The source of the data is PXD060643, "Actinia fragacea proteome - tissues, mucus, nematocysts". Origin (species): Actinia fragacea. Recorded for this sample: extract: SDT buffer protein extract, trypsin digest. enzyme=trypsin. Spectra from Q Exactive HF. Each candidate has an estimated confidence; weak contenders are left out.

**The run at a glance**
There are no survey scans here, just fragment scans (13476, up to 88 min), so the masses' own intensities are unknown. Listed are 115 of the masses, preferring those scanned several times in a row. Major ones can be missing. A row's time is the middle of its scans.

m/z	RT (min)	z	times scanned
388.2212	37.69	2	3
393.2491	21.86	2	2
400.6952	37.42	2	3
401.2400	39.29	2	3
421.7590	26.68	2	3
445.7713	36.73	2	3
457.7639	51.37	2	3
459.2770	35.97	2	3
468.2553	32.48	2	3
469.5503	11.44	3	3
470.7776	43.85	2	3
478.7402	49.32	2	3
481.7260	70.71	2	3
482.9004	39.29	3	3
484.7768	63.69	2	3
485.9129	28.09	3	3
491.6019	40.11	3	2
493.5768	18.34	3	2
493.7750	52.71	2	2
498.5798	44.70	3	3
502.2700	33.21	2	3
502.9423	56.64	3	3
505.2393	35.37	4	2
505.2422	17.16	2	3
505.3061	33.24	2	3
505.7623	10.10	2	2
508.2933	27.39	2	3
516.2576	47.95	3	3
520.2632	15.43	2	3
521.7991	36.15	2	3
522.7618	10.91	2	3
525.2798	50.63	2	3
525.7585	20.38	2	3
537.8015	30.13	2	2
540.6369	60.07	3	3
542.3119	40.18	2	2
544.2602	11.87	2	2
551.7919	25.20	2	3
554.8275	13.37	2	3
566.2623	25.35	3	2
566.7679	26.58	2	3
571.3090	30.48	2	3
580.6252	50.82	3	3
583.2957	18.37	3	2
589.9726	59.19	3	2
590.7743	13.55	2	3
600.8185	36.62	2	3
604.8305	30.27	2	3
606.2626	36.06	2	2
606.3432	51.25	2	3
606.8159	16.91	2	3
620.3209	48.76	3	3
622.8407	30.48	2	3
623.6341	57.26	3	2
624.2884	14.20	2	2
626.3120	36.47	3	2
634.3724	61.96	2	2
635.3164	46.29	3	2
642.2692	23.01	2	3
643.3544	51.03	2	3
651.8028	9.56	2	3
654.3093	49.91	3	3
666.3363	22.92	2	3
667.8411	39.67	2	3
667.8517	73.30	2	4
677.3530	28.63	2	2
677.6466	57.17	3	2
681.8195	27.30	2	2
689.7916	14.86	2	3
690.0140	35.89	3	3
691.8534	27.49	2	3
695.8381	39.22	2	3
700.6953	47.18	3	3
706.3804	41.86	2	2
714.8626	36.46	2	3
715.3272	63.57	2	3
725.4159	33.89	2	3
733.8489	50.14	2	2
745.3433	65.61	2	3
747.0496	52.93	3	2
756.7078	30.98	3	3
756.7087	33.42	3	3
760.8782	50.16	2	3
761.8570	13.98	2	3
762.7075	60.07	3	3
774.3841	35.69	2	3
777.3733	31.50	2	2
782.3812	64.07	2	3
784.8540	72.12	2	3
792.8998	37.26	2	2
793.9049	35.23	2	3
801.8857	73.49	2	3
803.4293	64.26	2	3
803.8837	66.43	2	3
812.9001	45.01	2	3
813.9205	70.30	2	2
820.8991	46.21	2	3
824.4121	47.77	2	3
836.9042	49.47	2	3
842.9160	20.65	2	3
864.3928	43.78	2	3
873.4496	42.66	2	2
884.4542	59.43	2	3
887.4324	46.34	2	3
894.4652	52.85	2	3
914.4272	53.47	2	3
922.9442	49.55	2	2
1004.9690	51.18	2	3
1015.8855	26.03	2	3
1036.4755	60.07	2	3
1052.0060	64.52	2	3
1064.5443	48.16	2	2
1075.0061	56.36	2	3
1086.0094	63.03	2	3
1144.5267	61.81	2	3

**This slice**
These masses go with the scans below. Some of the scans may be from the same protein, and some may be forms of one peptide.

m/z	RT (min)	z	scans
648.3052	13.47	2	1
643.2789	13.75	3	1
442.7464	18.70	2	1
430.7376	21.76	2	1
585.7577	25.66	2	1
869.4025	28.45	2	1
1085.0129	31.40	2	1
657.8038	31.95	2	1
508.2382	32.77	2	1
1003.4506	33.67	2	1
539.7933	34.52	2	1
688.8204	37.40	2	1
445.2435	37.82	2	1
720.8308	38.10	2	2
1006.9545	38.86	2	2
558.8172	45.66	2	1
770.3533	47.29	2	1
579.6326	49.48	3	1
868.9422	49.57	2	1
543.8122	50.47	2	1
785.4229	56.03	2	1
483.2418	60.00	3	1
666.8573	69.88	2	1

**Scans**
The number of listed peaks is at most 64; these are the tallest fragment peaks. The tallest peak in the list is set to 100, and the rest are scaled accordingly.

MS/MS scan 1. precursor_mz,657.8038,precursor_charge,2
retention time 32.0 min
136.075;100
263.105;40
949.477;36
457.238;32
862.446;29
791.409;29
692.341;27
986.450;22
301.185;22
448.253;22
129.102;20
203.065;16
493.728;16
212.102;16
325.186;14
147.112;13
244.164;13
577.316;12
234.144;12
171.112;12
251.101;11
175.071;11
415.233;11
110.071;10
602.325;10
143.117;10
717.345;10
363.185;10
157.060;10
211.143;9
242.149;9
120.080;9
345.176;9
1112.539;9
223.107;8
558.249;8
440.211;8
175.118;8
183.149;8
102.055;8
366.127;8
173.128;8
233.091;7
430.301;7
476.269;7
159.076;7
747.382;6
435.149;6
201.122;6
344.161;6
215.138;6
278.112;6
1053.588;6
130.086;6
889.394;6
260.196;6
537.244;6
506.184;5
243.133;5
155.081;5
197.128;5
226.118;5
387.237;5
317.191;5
Identified fragments: y1 = 147.112 | y2 = 234.144 | y3 = 363.185 | y4 = 476.269 | y5 = 577.316 | y6 = 692.341 | y7 = 791.409 | y8 = 862.446 | y9 = 949.477 | y10 = 1112.539 | b2 = 203.065 | b3 = 366.127 | y1-H2O = 129.102 | y1-NH3 = 130.086 | y3-H2O = 345.176 | b4-H2O = 435.149 | b5-H2O = 506.184 | a2 = 175.071 | int(AV-CO) = 143.117 | int(SA) = 159.076 | int(AV) = 171.112 | int(TI-H2O) = 197.128 | int(TI) = 215.138 | int(YS-CO) = 223.107 | int(YS-H2O) = 233.091 | int(IE) = 243.133 | int(YS) = 251.101 | Imm-E = 102.055 | Imm-Y = 136.075
Suggested sequence: SDYSAVDTIESK
ID confidence: 99%
Protein: Protein PRRC2C-like (LOC116297697, A0A6P8IAU6, Actinia tenebrosa)

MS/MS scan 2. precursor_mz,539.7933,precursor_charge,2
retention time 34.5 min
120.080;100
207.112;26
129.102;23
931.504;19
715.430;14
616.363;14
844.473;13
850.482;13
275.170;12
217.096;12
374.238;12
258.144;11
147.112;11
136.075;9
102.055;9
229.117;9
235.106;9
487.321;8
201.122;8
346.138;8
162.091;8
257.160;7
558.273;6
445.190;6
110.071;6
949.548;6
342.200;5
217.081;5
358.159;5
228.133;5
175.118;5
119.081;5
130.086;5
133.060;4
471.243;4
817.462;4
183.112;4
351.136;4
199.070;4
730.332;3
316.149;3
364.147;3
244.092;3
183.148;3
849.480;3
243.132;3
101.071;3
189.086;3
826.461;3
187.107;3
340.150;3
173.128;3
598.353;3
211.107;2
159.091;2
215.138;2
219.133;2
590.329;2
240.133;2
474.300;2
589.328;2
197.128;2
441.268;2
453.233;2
Identified fragments: y1 = 147.112 | y2 = 275.170 | y3 = 374.238 | y4 = 487.321 | y5 = 616.363 | y6 = 715.430 | y7 = 844.473 | y8 = 931.504 | b2 = 235.106 | b3 = 364.147 | y1-H2O = 129.102 | y1-NH3 = 130.086 | y2-H2O = 257.160 | y2-NH3 = 258.144 | y5-H2O = 598.353 | y7-H2O = 826.461 | b2-H2O = 217.096 | b3-H2O = 346.138 | a2 = 207.112 | int(SE-CO) = 189.086 | int(SE-H2O) = 199.070 | int(EV-CO) = 201.122 | int(EV-H2O) = 211.107 | int(EL-CO) = 215.138 | int(SE) = 217.081 | int(VQ) = 228.133 | int(EV) = 229.117 | int(EL) = 243.132 | int(SEV) = 316.149 | int(EVE-H2O) = 340.150 | int(VEL) = 342.200 | int(EVE) = 358.159 | int(VELV) = 441.268 | int(SEVE) = 445.190 | int(EVEL) = 471.243 | Imm-Q = 101.071 | Imm-E = 102.055 | Imm-F = 120.080
Suggested sequence: FSEVELVQK
ID confidence: 99%
Protein: Creatine kinase B-type-like (LOC116301274, A0A6P8IH34, Actinia tenebrosa)

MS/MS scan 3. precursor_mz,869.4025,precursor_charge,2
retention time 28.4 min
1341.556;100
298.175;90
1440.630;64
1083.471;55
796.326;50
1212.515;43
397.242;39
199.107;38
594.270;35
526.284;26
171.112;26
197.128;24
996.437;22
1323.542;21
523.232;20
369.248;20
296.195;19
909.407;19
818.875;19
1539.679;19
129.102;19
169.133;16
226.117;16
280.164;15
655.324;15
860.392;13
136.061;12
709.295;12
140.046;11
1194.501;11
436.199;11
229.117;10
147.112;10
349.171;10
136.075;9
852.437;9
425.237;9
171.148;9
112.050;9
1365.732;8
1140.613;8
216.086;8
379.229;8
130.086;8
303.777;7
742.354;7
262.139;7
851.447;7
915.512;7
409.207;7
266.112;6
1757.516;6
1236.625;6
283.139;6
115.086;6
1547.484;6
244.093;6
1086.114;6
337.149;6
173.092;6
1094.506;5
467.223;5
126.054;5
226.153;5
Identified fragments: y1 = 147.112 | y2 = 262.139 | y3 = 349.171 | y4 = 436.199 | y5 = 523.232 | y6 = 594.270 | y7 = 709.295 | y8 = 796.326 | y9 = 909.407 | y10 = 996.437 | y11 = 1083.471 | y12 = 1212.515 | y13 = 1341.556 | y14 = 1440.630 | y15 = 1539.679 | y16++ = 818.875 | b2 = 199.107 | b3 = 298.175 | b4 = 397.242 | b5 = 526.284 | b6 = 655.324 | b7 = 742.354 | y1-H2O = 129.102 | y1-NH3 = 130.086 | y12-H2O = 1194.501 | y13-H2O = 1323.542 | b3-H2O = 280.164 | b4-H2O = 379.229 | a2 = 171.112 | a4 = 369.248 | prec-H2O++ = 860.392 | int(PV-CO) = 169.133 | int(PV) = 197.128 | int(VE) = 229.117 | int(PVV) = 296.195 | int(PVVE) = 425.237
Suggested sequence: TPVVEESSISDASSSDK
ID confidence: 99%
Protein: Protein PRRC2C-like (LOC116297697, A0A6P8IAU6, Actinia tenebrosa)

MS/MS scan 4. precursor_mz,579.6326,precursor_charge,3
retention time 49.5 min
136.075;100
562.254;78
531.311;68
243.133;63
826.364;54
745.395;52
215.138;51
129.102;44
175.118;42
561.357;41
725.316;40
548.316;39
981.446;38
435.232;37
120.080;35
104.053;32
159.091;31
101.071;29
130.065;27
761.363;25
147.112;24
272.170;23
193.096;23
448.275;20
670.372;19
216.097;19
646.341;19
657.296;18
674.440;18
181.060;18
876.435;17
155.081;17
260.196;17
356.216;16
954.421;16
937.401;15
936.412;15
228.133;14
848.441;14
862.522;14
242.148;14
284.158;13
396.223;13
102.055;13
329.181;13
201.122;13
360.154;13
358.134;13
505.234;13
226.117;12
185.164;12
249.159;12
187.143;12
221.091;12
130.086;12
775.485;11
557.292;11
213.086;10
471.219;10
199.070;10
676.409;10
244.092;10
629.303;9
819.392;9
Identified fragments: y1 = 175.118 | y4 = 505.234 | y5 = 562.254 | y6 = 725.316 | y7 = 826.364 | y8 = 954.421 | b2 = 243.133 | b3 = 356.216 | b7 = 670.372 | y8-H2O = 936.412 | y8-NH3 = 937.401 | a2 = 215.138 | int(SGA) = 216.097 | int(GAL) = 242.148 | int(SGAL) = 329.181 | Imm-Q = 101.071 | Imm-E = 102.055 | Imm-Y = 136.075
Suggested sequence: LEIVSGALQTYGSQDR
ID confidence: 99%
Protein: Uncharacterized protein LOC116305227 (LOC116305227, A0A6P8IVF0, Actinia tenebrosa)

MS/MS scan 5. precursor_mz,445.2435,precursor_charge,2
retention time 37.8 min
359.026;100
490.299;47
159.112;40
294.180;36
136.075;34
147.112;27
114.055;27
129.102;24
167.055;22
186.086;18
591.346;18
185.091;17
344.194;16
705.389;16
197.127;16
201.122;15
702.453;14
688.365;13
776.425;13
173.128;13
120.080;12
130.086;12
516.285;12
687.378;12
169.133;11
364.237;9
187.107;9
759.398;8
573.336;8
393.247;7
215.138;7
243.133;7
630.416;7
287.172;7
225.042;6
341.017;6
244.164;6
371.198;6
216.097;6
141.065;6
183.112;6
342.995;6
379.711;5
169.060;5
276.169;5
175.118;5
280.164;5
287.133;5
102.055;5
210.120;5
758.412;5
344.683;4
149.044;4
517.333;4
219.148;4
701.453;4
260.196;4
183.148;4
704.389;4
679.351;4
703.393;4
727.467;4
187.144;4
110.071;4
Identified fragments: y1 = 147.112 | y2 = 294.180 | y3 = 393.247 | y4 = 490.299 | y5 = 591.346 | y6 = 705.389 | y7 = 776.425 | b1 = 114.055 | b2 = 185.091 | y1-H2O = 129.102 | y1-NH3 = 130.086 | y2-H2O = 276.169 | y5-H2O = 573.336 | y5-H2O++ = 287.172 | y6-H2O = 687.378 | y6-NH3 = 688.365 | y6-H2O++ = 344.194 | y6-NH3++ = 344.683 | y7-H2O = 758.412 | y7-NH3 = 759.398 | y7-H2O++ = 379.711 | int(ANT) = 287.133 | Imm-F = 120.080
Suggested sequence: [+42.0106]-AANTPVFK
ID confidence: 99%
Protein: Xaa-Pro dipeptidase (LOC116293104, A0A6P8HKP6, Actinia tenebrosa)

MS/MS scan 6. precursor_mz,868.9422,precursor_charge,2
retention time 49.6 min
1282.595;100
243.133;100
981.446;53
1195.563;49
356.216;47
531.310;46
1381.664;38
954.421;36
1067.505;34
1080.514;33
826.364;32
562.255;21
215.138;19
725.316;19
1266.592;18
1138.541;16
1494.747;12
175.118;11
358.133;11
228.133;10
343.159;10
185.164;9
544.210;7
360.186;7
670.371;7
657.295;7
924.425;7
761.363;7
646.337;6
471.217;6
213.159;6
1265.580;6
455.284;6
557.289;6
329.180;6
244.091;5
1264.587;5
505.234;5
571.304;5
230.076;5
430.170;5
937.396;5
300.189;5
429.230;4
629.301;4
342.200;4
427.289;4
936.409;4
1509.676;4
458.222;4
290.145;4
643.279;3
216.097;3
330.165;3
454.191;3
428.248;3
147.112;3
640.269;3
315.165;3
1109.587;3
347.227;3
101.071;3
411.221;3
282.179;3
The same neutral mass as scan 4, in a different charge state and at about the same time. Shared peaks include scan 4's b3, b7, y1, y4, y5, y6, y7 and y8.
Identified fragments: y1 = 175.118 | y2 = 290.145 | y4 = 505.234 | y5 = 562.255 | y6 = 725.316 | y7 = 826.364 | y8 = 954.421 | y9 = 1067.505 | y10 = 1138.541 | y11 = 1195.563 | y12 = 1282.595 | y13 = 1381.664 | y14 = 1494.747 | b2 = 243.133 | b3 = 356.216 | b4 = 455.284 | b7 = 670.371 | y8-H2O = 936.409 | y8-NH3 = 937.396 | y12-H2O = 1264.587 | a2 = 215.138 | a4 = 427.289 | int(IV-CO) = 185.164 | int(IV) = 213.159 | int(SQ) = 216.097 | int(QD) = 244.091 | int(IVS-H2O) = 282.179 | int(IVS) = 300.189 | int(VSGA) = 315.165 | int(SGAL) = 329.180 | int(EIV) = 342.200 | int(EIVS) = 429.230 | Imm-Q = 101.071 | y12-H2O isotope = 1265.580
Suggested sequence: LEIVSGALQTYGSQDR
ID confidence: 99%
Protein: Uncharacterized protein LOC116305227 (LOC116305227, A0A6P8IVF0, Actinia tenebrosa)

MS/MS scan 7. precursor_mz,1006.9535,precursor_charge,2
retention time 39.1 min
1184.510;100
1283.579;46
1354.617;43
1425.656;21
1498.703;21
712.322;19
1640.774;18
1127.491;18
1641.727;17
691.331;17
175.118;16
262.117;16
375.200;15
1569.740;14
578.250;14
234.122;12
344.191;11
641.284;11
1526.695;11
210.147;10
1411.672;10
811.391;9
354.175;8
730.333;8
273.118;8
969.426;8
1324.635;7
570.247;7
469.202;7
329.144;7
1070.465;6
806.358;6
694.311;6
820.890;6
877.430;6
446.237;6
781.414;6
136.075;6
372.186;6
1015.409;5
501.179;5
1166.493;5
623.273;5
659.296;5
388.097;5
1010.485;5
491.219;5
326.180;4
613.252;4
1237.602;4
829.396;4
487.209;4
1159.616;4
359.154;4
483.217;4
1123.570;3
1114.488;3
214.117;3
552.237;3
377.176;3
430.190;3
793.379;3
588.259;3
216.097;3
Identified fragments: y1 = 175.118 | y3 = 377.176 | y4 = 491.219 | y5 = 578.250 | y6 = 691.331 | y7 = 806.358 | y8 = 969.426 | y9 = 1070.465 | y10 = 1127.491 | y11 = 1184.510 | y12 = 1283.579 | y13 = 1354.617 | y14 = 1425.656 | y15 = 1526.695 | y16 = 1641.727 | b3 = 216.097 | b4 = 273.118 | b5 = 372.186 | b6 = 487.209 | b7 = 588.259 | b8 = 659.296 | b9 = 730.333 | b10 = 829.396 | y11-H2O = 1166.493 | b5-H2O = 354.175 | b6-H2O = 469.202 | b7-H2O = 570.247 | b8-H2O = 641.284 | b9-H2O = 712.322 | b10-H2O = 811.391 | a5 = 344.191 | int(GGV) = 214.117 | int(GGVD) = 329.144 | int(DTAA) = 359.154 | int(DISN) = 430.190 | Imm-Y = 136.075
Suggested sequence: GTGGVDTAAVGGTYDISNSDR
ID confidence: 90%
Protein: Creatine kinase B-type-like (LOC116301274, A0A6P8IH34, Actinia tenebrosa)

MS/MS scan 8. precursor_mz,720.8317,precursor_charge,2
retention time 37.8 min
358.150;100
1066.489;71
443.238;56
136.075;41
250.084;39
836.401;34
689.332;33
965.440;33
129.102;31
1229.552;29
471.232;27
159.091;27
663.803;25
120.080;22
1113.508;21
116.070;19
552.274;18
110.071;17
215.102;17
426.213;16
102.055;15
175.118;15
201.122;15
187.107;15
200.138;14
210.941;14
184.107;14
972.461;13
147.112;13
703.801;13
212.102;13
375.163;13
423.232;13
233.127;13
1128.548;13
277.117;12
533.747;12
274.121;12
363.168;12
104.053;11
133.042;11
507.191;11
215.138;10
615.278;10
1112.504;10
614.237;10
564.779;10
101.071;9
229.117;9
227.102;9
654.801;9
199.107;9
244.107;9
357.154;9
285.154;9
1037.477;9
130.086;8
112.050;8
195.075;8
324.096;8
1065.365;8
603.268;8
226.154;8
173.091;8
Identified fragments: y1 = 175.118 | y3 = 423.232 | y4 = 552.274 | y5 = 689.332 | y6 = 836.401 | y7 = 965.440 | y8 = 1066.489 | y8++ = 533.747 | y9 = 1229.552 | y9++ = 615.278 | y10++ = 663.803 | b2 = 212.102 | b3 = 375.163 | y10-H2O++ = 654.801 | b2-NH3 = 195.075 | b3-H2O = 357.154 | a2 = 184.107 | Imm-E = 102.055 | Imm-H = 110.071 | Imm-F = 120.080 | Imm-Y = 136.075
Suggested sequence: NPYTEFHEFTR
ID confidence: 99%
Protein: EF-hand domain-containing protein D2-like (LOC116296524, A0A6P8HVH6, Actinia tenebrosa)

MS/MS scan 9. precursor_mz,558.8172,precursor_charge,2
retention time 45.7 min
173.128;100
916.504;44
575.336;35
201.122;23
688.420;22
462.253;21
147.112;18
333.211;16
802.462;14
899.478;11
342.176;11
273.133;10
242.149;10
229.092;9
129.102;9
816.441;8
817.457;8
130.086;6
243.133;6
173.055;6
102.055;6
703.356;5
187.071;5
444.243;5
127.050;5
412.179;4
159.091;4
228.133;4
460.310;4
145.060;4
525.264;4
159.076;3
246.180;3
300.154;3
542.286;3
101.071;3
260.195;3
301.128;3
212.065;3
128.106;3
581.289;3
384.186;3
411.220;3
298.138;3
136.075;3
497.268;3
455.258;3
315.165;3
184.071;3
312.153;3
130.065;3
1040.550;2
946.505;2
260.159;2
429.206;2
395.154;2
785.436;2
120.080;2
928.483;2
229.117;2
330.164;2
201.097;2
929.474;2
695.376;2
Identified fragments: y1 = 147.112 | y2 = 246.180 | y3 = 333.211 | y4 = 462.253 | y5 = 575.336 | y6 = 688.420 | y7 = 802.462 | y8 = 916.504 | b2 = 201.122 | b3 = 315.165 | b4 = 429.206 | b5 = 542.286 | y1-H2O = 129.102 | y1-NH3 = 130.086 | y4-H2O = 444.243 | y7-NH3 = 785.436 | y8-NH3 = 899.478 | b3-NH3 = 298.138 | b4-NH3 = 412.179 | b5-NH3 = 525.264 | a2 = 173.128 | int(NN-CO) = 201.097 | int(LN) = 228.133 | int(NN) = 229.092 | int(IE) = 243.133 | int(IES-H2O) = 312.153 | int(IES) = 330.164 | int(LNN) = 342.176 | int(LNNL) = 455.258 | Imm-E = 102.055
Suggested sequence: SLNNLIESVK
ID confidence: 99%
Protein: 60S ribosomal protein L7a (LOC116298215, A0A6P8I3M9, Actinia tenebrosa)

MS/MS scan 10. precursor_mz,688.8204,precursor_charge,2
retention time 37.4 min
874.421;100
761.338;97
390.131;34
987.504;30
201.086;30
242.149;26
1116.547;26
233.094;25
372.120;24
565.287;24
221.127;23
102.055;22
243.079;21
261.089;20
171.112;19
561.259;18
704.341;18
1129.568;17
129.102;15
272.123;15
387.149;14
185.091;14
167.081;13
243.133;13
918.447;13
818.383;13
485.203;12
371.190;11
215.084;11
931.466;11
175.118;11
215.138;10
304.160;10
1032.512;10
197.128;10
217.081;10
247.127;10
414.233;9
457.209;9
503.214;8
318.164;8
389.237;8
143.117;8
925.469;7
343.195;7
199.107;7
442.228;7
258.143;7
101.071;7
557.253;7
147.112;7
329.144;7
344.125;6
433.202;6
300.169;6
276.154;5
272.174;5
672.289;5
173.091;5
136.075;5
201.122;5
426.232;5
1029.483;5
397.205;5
Identified fragments: y1 = 175.118 | y2 = 304.160 | y3 = 433.202 | y4 = 561.259 | y6 = 761.338 | y7 = 874.421 | y8 = 987.504 | y9 = 1116.547 | b2 = 261.089 | b3 = 390.131 | b4 = 503.214 | y5-H2O = 672.289 | b2-H2O = 243.079 | b3-H2O = 372.120 | b4-H2O = 485.203 | a1 = 102.055 | a2 = 233.094 | int(AE-CO) = 173.091 | int(AE) = 201.086 | int(EI-CO) = 215.138 | int(EI) = 243.133 | int(AEQ) = 329.144 | int(EQE) = 387.149 | int(LAEQ) = 442.228 | Imm-Q = 101.071
Suggested sequence: EMEILAEQEER
ID confidence: 99%
Protein: EF-hand domain-containing protein D2-like (LOC116296524, A0A6P8HVH6, Actinia tenebrosa)

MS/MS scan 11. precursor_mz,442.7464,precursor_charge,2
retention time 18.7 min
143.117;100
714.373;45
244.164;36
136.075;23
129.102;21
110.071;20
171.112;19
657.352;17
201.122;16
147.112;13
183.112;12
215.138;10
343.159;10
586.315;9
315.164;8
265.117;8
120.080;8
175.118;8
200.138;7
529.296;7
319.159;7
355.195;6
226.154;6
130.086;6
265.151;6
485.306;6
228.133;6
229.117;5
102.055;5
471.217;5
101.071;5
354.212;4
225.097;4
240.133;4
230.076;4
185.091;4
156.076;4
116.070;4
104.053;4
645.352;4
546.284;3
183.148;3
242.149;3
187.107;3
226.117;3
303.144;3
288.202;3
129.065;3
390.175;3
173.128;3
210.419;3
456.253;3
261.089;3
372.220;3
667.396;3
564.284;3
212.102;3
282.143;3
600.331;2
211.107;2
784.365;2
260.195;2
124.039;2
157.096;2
Identified fragments: y1 = 147.112 | y2 = 244.164 | y3 = 372.220 | y4 = 485.306 | y5 = 600.331 | y6 = 657.352 | y7 = 714.373 | b2 = 171.112 | b3 = 228.133 | y1-H2O = 129.102 | y1-NH3 = 130.086 | y2-H2O = 226.154 | y3-H2O = 354.212 | y3-NH3 = 355.195 | a2 = 143.117 | a3 = 200.138 | int(DI-CO) = 201.122 | int(QP) = 226.117 | int(DI) = 229.117 | int(GGD) = 230.076 | int(IQ) = 242.149 | int(IGGD) = 343.159 | Imm-Q = 101.071
Suggested sequence: GIGGDIQPK
ID confidence: 99%
Protein: 60S ribosomal protein L7a (LOC116298215, A0A6P8I3M9, Actinia tenebrosa)

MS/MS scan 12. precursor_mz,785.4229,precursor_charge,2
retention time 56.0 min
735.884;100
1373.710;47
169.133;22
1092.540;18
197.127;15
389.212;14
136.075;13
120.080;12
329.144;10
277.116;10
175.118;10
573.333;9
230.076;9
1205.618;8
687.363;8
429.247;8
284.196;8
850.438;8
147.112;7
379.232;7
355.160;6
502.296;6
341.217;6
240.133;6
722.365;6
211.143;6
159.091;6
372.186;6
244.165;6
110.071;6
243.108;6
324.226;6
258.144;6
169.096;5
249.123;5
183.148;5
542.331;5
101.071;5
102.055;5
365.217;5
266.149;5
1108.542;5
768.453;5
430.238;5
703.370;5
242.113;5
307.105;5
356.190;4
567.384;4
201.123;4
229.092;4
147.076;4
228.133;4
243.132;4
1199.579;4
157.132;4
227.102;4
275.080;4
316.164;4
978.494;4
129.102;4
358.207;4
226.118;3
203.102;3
Identified fragments: y1 = 175.118 | y6 = 703.370 | y7 = 850.438 | y8 = 978.494 | y9 = 1092.540 | y10 = 1205.618 | y12 = 1373.710 | y12++ = 687.363 | y13++ = 735.884 | b2 = 197.127 | b4 = 365.217 | a2 = 169.133 | int(PA) = 169.096 | int(IN) = 228.133 | int(NQ) = 243.108 | int(PPA) = 266.149 | int(INQ) = 356.190 | int(PPAI) = 379.232 | Imm-Q = 101.071 | Imm-F = 120.080
Suggested sequence: VPPAINQFAQTLDR
ID confidence: 99%
Protein: 60S ribosomal protein L7a (LOC116298215, A0A6P8I3M9, Actinia tenebrosa)

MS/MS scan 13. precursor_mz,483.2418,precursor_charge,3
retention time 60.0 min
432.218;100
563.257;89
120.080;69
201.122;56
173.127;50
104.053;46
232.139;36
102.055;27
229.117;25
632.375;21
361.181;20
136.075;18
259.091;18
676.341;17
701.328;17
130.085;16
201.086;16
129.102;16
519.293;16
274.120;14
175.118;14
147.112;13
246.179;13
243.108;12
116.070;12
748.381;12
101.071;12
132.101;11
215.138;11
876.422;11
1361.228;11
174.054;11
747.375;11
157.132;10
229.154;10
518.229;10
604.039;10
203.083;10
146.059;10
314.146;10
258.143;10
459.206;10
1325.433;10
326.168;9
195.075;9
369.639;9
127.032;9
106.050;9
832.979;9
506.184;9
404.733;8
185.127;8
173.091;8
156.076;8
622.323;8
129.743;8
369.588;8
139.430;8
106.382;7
Identified fragments: y1 = 175.118 | y2 = 232.139 | y3 = 361.181 | y4 = 432.218 | y5 = 563.257 | y6 = 676.341 | y7 = 747.375 | y8 = 876.422 | b2 = 201.122 | b4 = 459.206 | b6 = 701.328 | a2 = 173.127 | int(AL-CO) = 157.132 | int(EA-CO) = 173.091 | int(AL) = 185.127 | int(EA) = 201.086 | int(MA) = 203.083 | int(VE) = 229.117 | int(EE) = 259.091 | Imm-E = 102.055 | Imm-M = 104.053
Suggested sequence: TVEEIEALMAEGR
ID confidence: 99%
Protein: Xaa-Pro dipeptidase (LOC116293104, A0A6P8HKP6, Actinia tenebrosa)

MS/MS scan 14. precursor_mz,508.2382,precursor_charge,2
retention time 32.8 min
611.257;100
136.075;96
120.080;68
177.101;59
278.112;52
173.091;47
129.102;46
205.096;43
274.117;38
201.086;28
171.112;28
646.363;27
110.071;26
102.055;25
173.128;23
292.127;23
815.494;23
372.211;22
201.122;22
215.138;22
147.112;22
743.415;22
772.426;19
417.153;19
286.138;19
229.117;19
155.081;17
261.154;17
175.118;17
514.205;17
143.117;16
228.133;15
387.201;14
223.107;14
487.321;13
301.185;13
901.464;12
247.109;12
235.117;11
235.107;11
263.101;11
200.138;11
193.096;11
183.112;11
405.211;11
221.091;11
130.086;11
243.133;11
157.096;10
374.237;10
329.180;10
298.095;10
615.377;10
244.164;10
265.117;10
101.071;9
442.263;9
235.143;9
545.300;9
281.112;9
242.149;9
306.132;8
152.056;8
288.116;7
Identified fragments: y3 = 417.153 | y4 = 514.205 | y5 = 611.257 | y5++ = 306.132 | b2 = 205.096 | b3 = 292.127 | b4 = 405.211 | y1-H2O = 102.055 | b3-H2O = 274.117 | b4-H2O = 387.201 | a2 = 177.101 | Imm-H = 110.071 | Imm-F = 120.080
Suggested sequence: GFSLPPHC[+57.0215]T
ID confidence: 99%
Protein: Creatine kinase B-type-like (LOC116301274, A0A6P8IH34, Actinia tenebrosa)

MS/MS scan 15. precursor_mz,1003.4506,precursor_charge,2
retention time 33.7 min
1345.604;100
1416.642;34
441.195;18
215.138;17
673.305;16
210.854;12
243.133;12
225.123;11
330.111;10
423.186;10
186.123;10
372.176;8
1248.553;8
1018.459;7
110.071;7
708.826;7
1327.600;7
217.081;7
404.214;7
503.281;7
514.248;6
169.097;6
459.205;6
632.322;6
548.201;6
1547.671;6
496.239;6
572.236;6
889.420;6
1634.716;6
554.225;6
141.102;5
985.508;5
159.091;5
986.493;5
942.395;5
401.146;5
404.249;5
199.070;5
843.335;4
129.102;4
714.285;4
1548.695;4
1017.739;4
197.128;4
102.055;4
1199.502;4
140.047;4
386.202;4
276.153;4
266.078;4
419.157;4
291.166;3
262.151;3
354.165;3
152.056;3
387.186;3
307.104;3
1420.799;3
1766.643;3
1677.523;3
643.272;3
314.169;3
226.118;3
Identified fragments: y2 = 276.153 | y3 = 404.214 | y4 = 503.281 | y5 = 632.322 | y7 = 889.420 | y8 = 1018.459 | y10 = 1248.553 | y11 = 1345.604 | y11++ = 673.305 | y12 = 1416.642 | y12++ = 708.826 | y13 = 1547.671 | y14 = 1634.716 | b2 = 243.133 | b3 = 372.176 | b4 = 459.205 | y1-H2O = 129.102 | y3-H2O = 386.202 | y3-NH3 = 387.186 | y11-H2O = 1327.600 | b2-H2O = 225.123 | b3-H2O = 354.165 | b4-H2O = 441.195 | b5-H2O = 572.236 | b6-H2O = 643.272 | a1 = 102.055 | a2 = 215.138 | int(AP-CO) = 141.102 | int(AP) = 169.097 | int(ES-H2O) = 199.070 | int(ES) = 217.081 | int(ESMA) = 419.157
Suggested sequence: EIESMAPTEEQEEVQEK
ID confidence: 99%
Protein: Protein PRRC2C-like (LOC116297697, A0A6P8IAU6, Actinia tenebrosa)

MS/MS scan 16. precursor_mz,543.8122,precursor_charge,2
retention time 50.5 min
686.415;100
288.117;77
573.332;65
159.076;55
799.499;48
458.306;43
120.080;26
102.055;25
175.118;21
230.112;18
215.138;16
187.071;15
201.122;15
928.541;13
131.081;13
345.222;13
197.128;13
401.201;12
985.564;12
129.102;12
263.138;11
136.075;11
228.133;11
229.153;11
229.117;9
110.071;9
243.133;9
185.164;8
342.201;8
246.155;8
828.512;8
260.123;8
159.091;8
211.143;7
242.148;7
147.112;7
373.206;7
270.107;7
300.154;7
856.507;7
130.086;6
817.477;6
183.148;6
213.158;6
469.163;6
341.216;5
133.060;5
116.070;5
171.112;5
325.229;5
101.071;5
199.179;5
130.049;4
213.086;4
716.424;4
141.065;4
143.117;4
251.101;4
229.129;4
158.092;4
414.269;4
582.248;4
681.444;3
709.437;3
Identified fragments: y1 = 175.118 | y2 = 246.155 | y3 = 345.222 | y4 = 458.306 | y5 = 573.332 | y6 = 686.415 | y7 = 799.499 | y8 = 928.541 | y9 = 985.564 | b2 = 159.076 | b3 = 288.117 | b4 = 401.201 | y1-NH3 = 158.092 | y2-NH3 = 229.129 | b2-H2O = 141.065 | b3-H2O = 270.107 | a2 = 131.081 | a3 = 260.123 | a4 = 373.206 | int(VA-CO) = 143.117 | int(VA) = 171.112 | int(IV-CO) = 185.164 | int(GE) = 187.071 | int(LD-CO) = 201.122 | int(IV) = 213.158 | int(EI-CO) = 215.138 | int(LD) = 229.117 | int(EI) = 243.133 | int(GEI) = 300.154 | int(ILD) = 342.201 | Imm-E = 102.055
Suggested sequence: TGEILDIVAR
ID confidence: 99%
Protein: Flotillin-1-like (LOC116308665, A0A6P8JF55, Actinia tenebrosa)

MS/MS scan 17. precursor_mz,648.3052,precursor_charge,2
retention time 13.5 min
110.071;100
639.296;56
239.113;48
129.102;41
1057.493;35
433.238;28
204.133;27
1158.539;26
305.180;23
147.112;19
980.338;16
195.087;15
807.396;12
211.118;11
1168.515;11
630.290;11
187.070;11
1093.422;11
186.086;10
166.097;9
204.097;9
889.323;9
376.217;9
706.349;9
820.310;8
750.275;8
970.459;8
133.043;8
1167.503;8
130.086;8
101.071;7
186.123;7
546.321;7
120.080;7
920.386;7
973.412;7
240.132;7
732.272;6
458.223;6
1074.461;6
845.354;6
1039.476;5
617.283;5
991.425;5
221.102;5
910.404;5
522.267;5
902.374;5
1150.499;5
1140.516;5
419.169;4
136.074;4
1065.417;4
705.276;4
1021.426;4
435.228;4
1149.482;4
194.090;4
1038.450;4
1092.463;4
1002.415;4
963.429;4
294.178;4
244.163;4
Identified fragments: y1 = 147.112 | y2 = 204.133 | y3 = 305.180 | y4 = 376.217 | y5 = 433.238 | y6 = 546.321 | y7 = 706.349 | y8 = 807.396 | y9 = 970.459 | y10 = 1057.493 | y11 = 1158.539 | b2 = 239.113 | b6 = 750.275 | b8 = 920.386 | b9 = 991.425 | b10 = 1092.463 | b11 = 1149.482 | y1-H2O = 129.102 | y1-NH3 = 130.086 | y2-H2O = 186.123 | y10-H2O = 1039.476 | b2-H2O = 221.102 | b6-H2O = 732.272 | b7-H2O = 845.354 | b8-H2O = 902.374 | b9-H2O = 973.412 | b10-H2O = 1074.461 | a2 = 211.118 | a9 = 963.429 | prec-H2O++ = 639.296 | Imm-H = 110.071 | Imm-C(cam) = 133.043 | Imm-Y = 136.074
Suggested sequence: HTSYTC[+57.0215]IGATGK
ID confidence: 99%
Protein: Xaa-Pro dipeptidase (LOC116293104, A0A6P8HKP6, Actinia tenebrosa)

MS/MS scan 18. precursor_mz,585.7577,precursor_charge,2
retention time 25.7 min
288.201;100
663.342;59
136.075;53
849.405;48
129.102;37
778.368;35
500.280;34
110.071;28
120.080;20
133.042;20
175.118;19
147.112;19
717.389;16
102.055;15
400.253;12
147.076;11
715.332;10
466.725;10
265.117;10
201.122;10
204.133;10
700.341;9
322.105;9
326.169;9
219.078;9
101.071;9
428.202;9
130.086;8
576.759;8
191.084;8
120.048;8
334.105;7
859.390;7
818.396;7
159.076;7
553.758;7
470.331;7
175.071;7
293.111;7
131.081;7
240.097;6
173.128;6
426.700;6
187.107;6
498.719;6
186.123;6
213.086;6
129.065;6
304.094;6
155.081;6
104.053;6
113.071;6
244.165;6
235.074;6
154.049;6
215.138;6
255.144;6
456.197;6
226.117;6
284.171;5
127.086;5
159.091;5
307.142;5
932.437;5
Identified fragments: y1 = 175.118 | y2 = 288.201 | y4 = 500.280 | y5 = 663.342 | y6 = 778.368 | y7 = 849.405 | y8++ = 498.719 | b2 = 175.071 | b3 = 322.105 | y8-CH4SO = 932.437 | y8-CH4SO++ = 466.725 | b3-H2O = 304.094 | a2 = 147.076 | prec-CH4SO++ = 553.758 | int(M[+15.9949]A-CO) = 191.084 | int(PD) = 213.086 | int(M[+15.9949]A) = 219.078 | int(SM[+15.9949]) = 235.074 | int(PDL) = 326.169 | int(M[+15.9949]AD) = 334.105 | Imm-M = 104.053 | Imm-Y = 136.075
Suggested sequence: SSM[+15.9949]ADYPDLR
ID confidence: 99%
Protein: Creatine kinase B-type-like (LOC116301274, A0A6P8IH34, Actinia tenebrosa)

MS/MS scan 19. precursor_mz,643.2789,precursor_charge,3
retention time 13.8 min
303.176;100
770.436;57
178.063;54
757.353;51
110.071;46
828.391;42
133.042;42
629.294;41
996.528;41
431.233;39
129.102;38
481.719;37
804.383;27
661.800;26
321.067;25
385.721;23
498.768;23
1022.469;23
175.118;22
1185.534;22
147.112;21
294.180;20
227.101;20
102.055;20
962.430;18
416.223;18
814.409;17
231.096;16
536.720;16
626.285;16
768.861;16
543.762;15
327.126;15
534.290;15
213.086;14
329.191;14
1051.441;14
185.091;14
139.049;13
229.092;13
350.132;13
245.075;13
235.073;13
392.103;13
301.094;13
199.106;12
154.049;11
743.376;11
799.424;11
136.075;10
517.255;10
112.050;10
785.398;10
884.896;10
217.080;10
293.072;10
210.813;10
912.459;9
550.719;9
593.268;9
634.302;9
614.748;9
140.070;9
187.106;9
Identified fragments: y1 = 175.118 | y2 = 303.176 | y5 = 629.294 | y7 = 757.353 | y8 = 828.391 | y10 = 1022.469 | y11 = 1185.534 | y11++ = 593.268 | y12++ = 661.800 | y14++ = 768.861 | y15++ = 804.383 | b2 = 321.067 | b3 = 392.103 | b9++ = 550.719 | b11++ = 614.748 | a1 = 133.042 | a2 = 293.072 | int(PND) = 327.126 | Imm-H = 110.071 | Imm-Y = 136.075
Suggested sequence: C[+57.0215]C[+57.0215]ATLHYGHAGAPNDQR
ID confidence: 99%
Protein: Xaa-Pro dipeptidase (LOC116293104, A0A6P8HKP6, Actinia tenebrosa)

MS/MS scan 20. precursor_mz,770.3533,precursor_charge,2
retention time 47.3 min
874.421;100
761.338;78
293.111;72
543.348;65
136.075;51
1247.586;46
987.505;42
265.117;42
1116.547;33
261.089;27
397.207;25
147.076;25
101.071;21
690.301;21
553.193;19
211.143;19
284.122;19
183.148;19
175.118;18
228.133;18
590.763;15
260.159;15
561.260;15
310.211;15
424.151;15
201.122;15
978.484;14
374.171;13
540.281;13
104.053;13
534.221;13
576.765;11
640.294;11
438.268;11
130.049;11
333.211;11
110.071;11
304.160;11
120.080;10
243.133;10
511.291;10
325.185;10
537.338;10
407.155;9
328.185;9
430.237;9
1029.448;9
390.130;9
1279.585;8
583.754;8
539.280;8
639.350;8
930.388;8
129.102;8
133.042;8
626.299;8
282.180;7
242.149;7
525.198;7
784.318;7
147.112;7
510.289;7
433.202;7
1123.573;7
Against scan 10, the neutral mass is about 163.07 Da heavier. Recurring here: that scan's y1, y2, y3, y4, y6, y7, y8 and y9. Shifted by that mass: scan 10's b2 to 424.151 (b3 here), b3 to 553.193 (b4 here).
Identified fragments: y1 = 175.118 | y2 = 304.160 | y3 = 433.202 | y4 = 561.260 | y5 = 690.301 | y6 = 761.338 | y7 = 874.421 | y8 = 987.505 | y9 = 1116.547 | y10 = 1247.586 | b2 = 293.111 | b3 = 424.151 | b4 = 553.193 | a2 = 265.117 | a4 = 525.198 | int(EI) = 243.133 | int(EM) = 261.089 | int(MEI) = 374.171 | int(EME) = 390.130 | Imm-Q = 101.071 | Imm-M = 104.053 | Imm-Y = 136.075
Suggested sequence: YEMEILAEQEER
ID confidence: 99%
Protein: EF-hand domain-containing protein D2-like (LOC116296524, A0A6P8HVH6, Actinia tenebrosa)

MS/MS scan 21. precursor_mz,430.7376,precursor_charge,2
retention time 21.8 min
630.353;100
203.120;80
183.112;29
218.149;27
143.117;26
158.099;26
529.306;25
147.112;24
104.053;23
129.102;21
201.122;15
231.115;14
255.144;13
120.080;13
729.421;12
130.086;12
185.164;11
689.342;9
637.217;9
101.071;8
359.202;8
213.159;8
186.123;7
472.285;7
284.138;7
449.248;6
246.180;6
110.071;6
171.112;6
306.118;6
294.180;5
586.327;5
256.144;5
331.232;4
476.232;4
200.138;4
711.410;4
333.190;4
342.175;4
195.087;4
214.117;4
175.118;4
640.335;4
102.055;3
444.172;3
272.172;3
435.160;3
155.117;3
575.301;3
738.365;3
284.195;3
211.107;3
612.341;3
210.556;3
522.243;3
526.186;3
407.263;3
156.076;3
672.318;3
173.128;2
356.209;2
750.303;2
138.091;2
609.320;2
Identified fragments: y1 = 175.118 | y2 = 272.172 | y3 = 359.202 | y4 = 472.285 | y5 = 529.306 | y6 = 630.353 | y7 = 729.421 | b2 = 231.115 | y2-NH3 = 255.144 | y3-NH3 = 342.175 | y6-H2O = 612.341 | y7-H2O = 711.410 | y7-H2O++ = 356.209 | a2 = 203.120 | int(GL-CO) = 143.117 | int(GL) = 171.112 | int(VT-CO) = 173.128 | int(VT-H2O) = 183.112 | int(VT) = 201.122 | Imm-M = 104.053
Suggested sequence: MVTGLSPR
ID confidence: 99%
Protein: Uncharacterized protein LOC116305227 (LOC116305227, A0A6P8IVF0, Actinia tenebrosa)

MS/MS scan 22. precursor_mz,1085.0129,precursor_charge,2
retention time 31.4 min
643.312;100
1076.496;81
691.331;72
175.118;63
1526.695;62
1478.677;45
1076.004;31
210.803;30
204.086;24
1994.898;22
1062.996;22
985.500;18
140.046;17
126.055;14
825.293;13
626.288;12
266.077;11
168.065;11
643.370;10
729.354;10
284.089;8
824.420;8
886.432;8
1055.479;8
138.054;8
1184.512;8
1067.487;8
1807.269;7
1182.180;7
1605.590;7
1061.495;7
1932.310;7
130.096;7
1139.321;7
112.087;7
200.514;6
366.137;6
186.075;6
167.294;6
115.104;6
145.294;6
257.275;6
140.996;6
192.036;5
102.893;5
Against scan 7, this peptide measures about 156.12 Da heavier. The peaks in common include scan 7's y1, y6, y11 and y15. Moved by the same mass: scan 7's b6 to 643.312 (b7 here), b9 to 886.432 (b10 here), b10 to 985.500 (b11 here).
Identified fragments: y1 = 175.118 | y6 = 691.331 | y11 = 1184.512 | y15 = 1526.695 | b7 = 643.312 | b10 = 886.432 | b11 = 985.500 | b16 = 1478.677 | b21 = 1994.898 | b7-NH3 = 626.288 | prec-H2O++ = 1076.004 | prec-NH3++ = 1076.496 | Imm-R-NH3 = 112.087
Suggested sequence: RGTGGVDTAAVGGTYDISNSDR
ID confidence: 60%
Protein: Creatine kinase B-type-like (LOC116301274, A0A6P8IH34, Actinia tenebrosa), if the peptide is right

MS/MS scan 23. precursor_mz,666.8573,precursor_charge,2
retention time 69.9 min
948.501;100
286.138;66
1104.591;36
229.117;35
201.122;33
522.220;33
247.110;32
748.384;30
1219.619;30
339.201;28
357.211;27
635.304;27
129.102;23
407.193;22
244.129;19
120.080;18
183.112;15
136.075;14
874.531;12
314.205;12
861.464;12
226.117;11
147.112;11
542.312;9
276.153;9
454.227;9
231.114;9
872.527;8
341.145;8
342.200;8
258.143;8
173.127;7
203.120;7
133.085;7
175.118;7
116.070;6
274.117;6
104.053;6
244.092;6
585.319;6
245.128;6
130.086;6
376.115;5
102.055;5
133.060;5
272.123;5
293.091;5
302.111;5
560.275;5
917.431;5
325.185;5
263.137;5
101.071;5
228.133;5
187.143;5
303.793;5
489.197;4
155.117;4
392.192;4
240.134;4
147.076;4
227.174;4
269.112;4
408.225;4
Identified fragments: y1 = 147.112 | y2 = 276.153 | y3 = 407.193 | y4 = 522.220 | y5 = 635.304 | y6 = 748.384 | y7 = 861.464 | y8 = 948.501 | y10 = 1104.591 | y11 = 1219.619 | b2 = 229.117 | b3 = 286.138 | b6 = 585.319 | y1-H2O = 129.102 | y1-NH3 = 130.086 | b5-H2O = 454.227 | a2 = 201.122 | a3 = 258.143 | int(GVS-H2O) = 226.117 | int(LL) = 227.174 | int(GVS) = 244.129 | int(DGV) = 272.123 | int(SLL) = 314.205 | int(LID) = 342.200 | int(GVSL) = 357.211 | int(DME) = 376.115 | int(IDME) = 489.197 | Imm-E = 102.055 | Imm-M = 104.053
Suggested sequence: IDGVSLLIDMEK
ID confidence: 99%
Protein: Creatine kinase B-type-like (LOC116301274, A0A6P8IH34, Actinia tenebrosa)

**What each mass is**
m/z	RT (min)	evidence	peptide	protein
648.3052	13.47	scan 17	HTSYTC[+57.0215]IGATGK	Xaa-Pro dipeptidase (A0A6P8HKP6)
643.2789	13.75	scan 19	C[+57.0215]C[+57.0215]ATLHYGHAGAPNDQR	Xaa-Pro dipeptidase (A0A6P8HKP6)
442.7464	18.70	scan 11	GIGGDIQPK	60S ribosomal protein L7a (A0A6P8I3M9)
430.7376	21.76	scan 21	MVTGLSPR	Uncharacterized protein LOC116305227 (A0A6P8IVF0)
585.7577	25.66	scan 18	SSM[+15.9949]ADYPDLR	Creatine kinase B-type-like (A0A6P8IH34)
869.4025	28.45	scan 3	TPVVEESSISDASSSDK	Protein PRRC2C-like (A0A6P8IAU6)
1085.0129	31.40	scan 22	RGTGGVDTAAVGGTYDISNSDR (uncertain)	Creatine kinase B-type-like (A0A6P8IH34), if the peptide is right
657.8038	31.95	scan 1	SDYSAVDTIESK	Protein PRRC2C-like (A0A6P8IAU6)
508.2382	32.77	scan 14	GFSLPPHC[+57.0215]T	Creatine kinase B-type-like (A0A6P8IH34)
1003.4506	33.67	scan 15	EIESMAPTEEQEEVQEK	Protein PRRC2C-like (A0A6P8IAU6)
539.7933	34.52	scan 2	FSEVELVQK	Creatine kinase B-type-like (A0A6P8IH34)
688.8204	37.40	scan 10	EMEILAEQEER	EF-hand domain-containing protein D2-like (A0A6P8HVH6)
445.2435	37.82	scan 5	[+42.0106]-AANTPVFK	Xaa-Pro dipeptidase (A0A6P8HKP6)
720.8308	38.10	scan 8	NPYTEFHEFTR	EF-hand domain-containing protein D2-like (A0A6P8HVH6)
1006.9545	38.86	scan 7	GTGGVDTAAVGGTYDISNSDR	Creatine kinase B-type-like (A0A6P8IH34)
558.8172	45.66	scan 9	SLNNLIESVK	60S ribosomal protein L7a (A0A6P8I3M9)
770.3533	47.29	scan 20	YEMEILAEQEER	EF-hand domain-containing protein D2-like (A0A6P8HVH6)
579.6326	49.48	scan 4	LEIVSGALQTYGSQDR	Uncharacterized protein LOC116305227 (A0A6P8IVF0)
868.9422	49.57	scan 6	LEIVSGALQTYGSQDR	Uncharacterized protein LOC116305227 (A0A6P8IVF0)
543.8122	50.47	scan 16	TGEILDIVAR	Flotillin-1-like (A0A6P8JF55)
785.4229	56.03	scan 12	VPPAINQFAQTLDR	60S ribosomal protein L7a (A0A6P8I3M9)
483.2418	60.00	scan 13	TVEEIEALMAEGR	Xaa-Pro dipeptidase (A0A6P8HKP6)
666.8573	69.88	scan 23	IDGVSLLIDMEK	Creatine kinase B-type-like (A0A6P8IH34)

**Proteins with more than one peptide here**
- Scans 1, 3 and 15: 3 peptides of Protein PRRC2C-like (LOC116297697, A0A6P8IAU6, Actinia tenebrosa). These scans cover residues 1434-1445, 1681-1697 and 1781-1797 of its 2808 residues.
- Scans 2, 7, 14, 18 and 23: 5 peptides of Creatine kinase B-type-like (LOC116301274, A0A6P8IH34, Actinia tenebrosa). These scans cover residues 48-57, 171-179, 353-373, 376-384 and 386-397 of its 411 residues. Scan 22 may belong here too.
- Scans 4, 6 and 21: 2 peptides of Uncharacterized protein LOC116305227 (LOC116305227, A0A6P8IVF0, Actinia tenebrosa). These scans cover residues 184-191 and 225-240 of its 761 residues.
- Scans 5, 13, 17 and 19: 4 peptides of Xaa-Pro dipeptidase (LOC116293104, A0A6P8HKP6, Actinia tenebrosa). These scans cover residues 2-9, 237-265 and 470-482 of its 495 residues.
- Scans 8, 10 and 20: 3 peptides of EF-hand domain-containing protein D2-like (LOC116296524, A0A6P8HVH6, Actinia tenebrosa). These scans cover residues 33-43 and 159-170 of its 195 residues.
- Scans 9, 11 and 12: 3 peptides of 60S ribosomal protein L7a (LOC116298215, A0A6P8I3M9, Actinia tenebrosa). These scans cover residues 40-48, 76-89 and 214-223 of its 263 residues.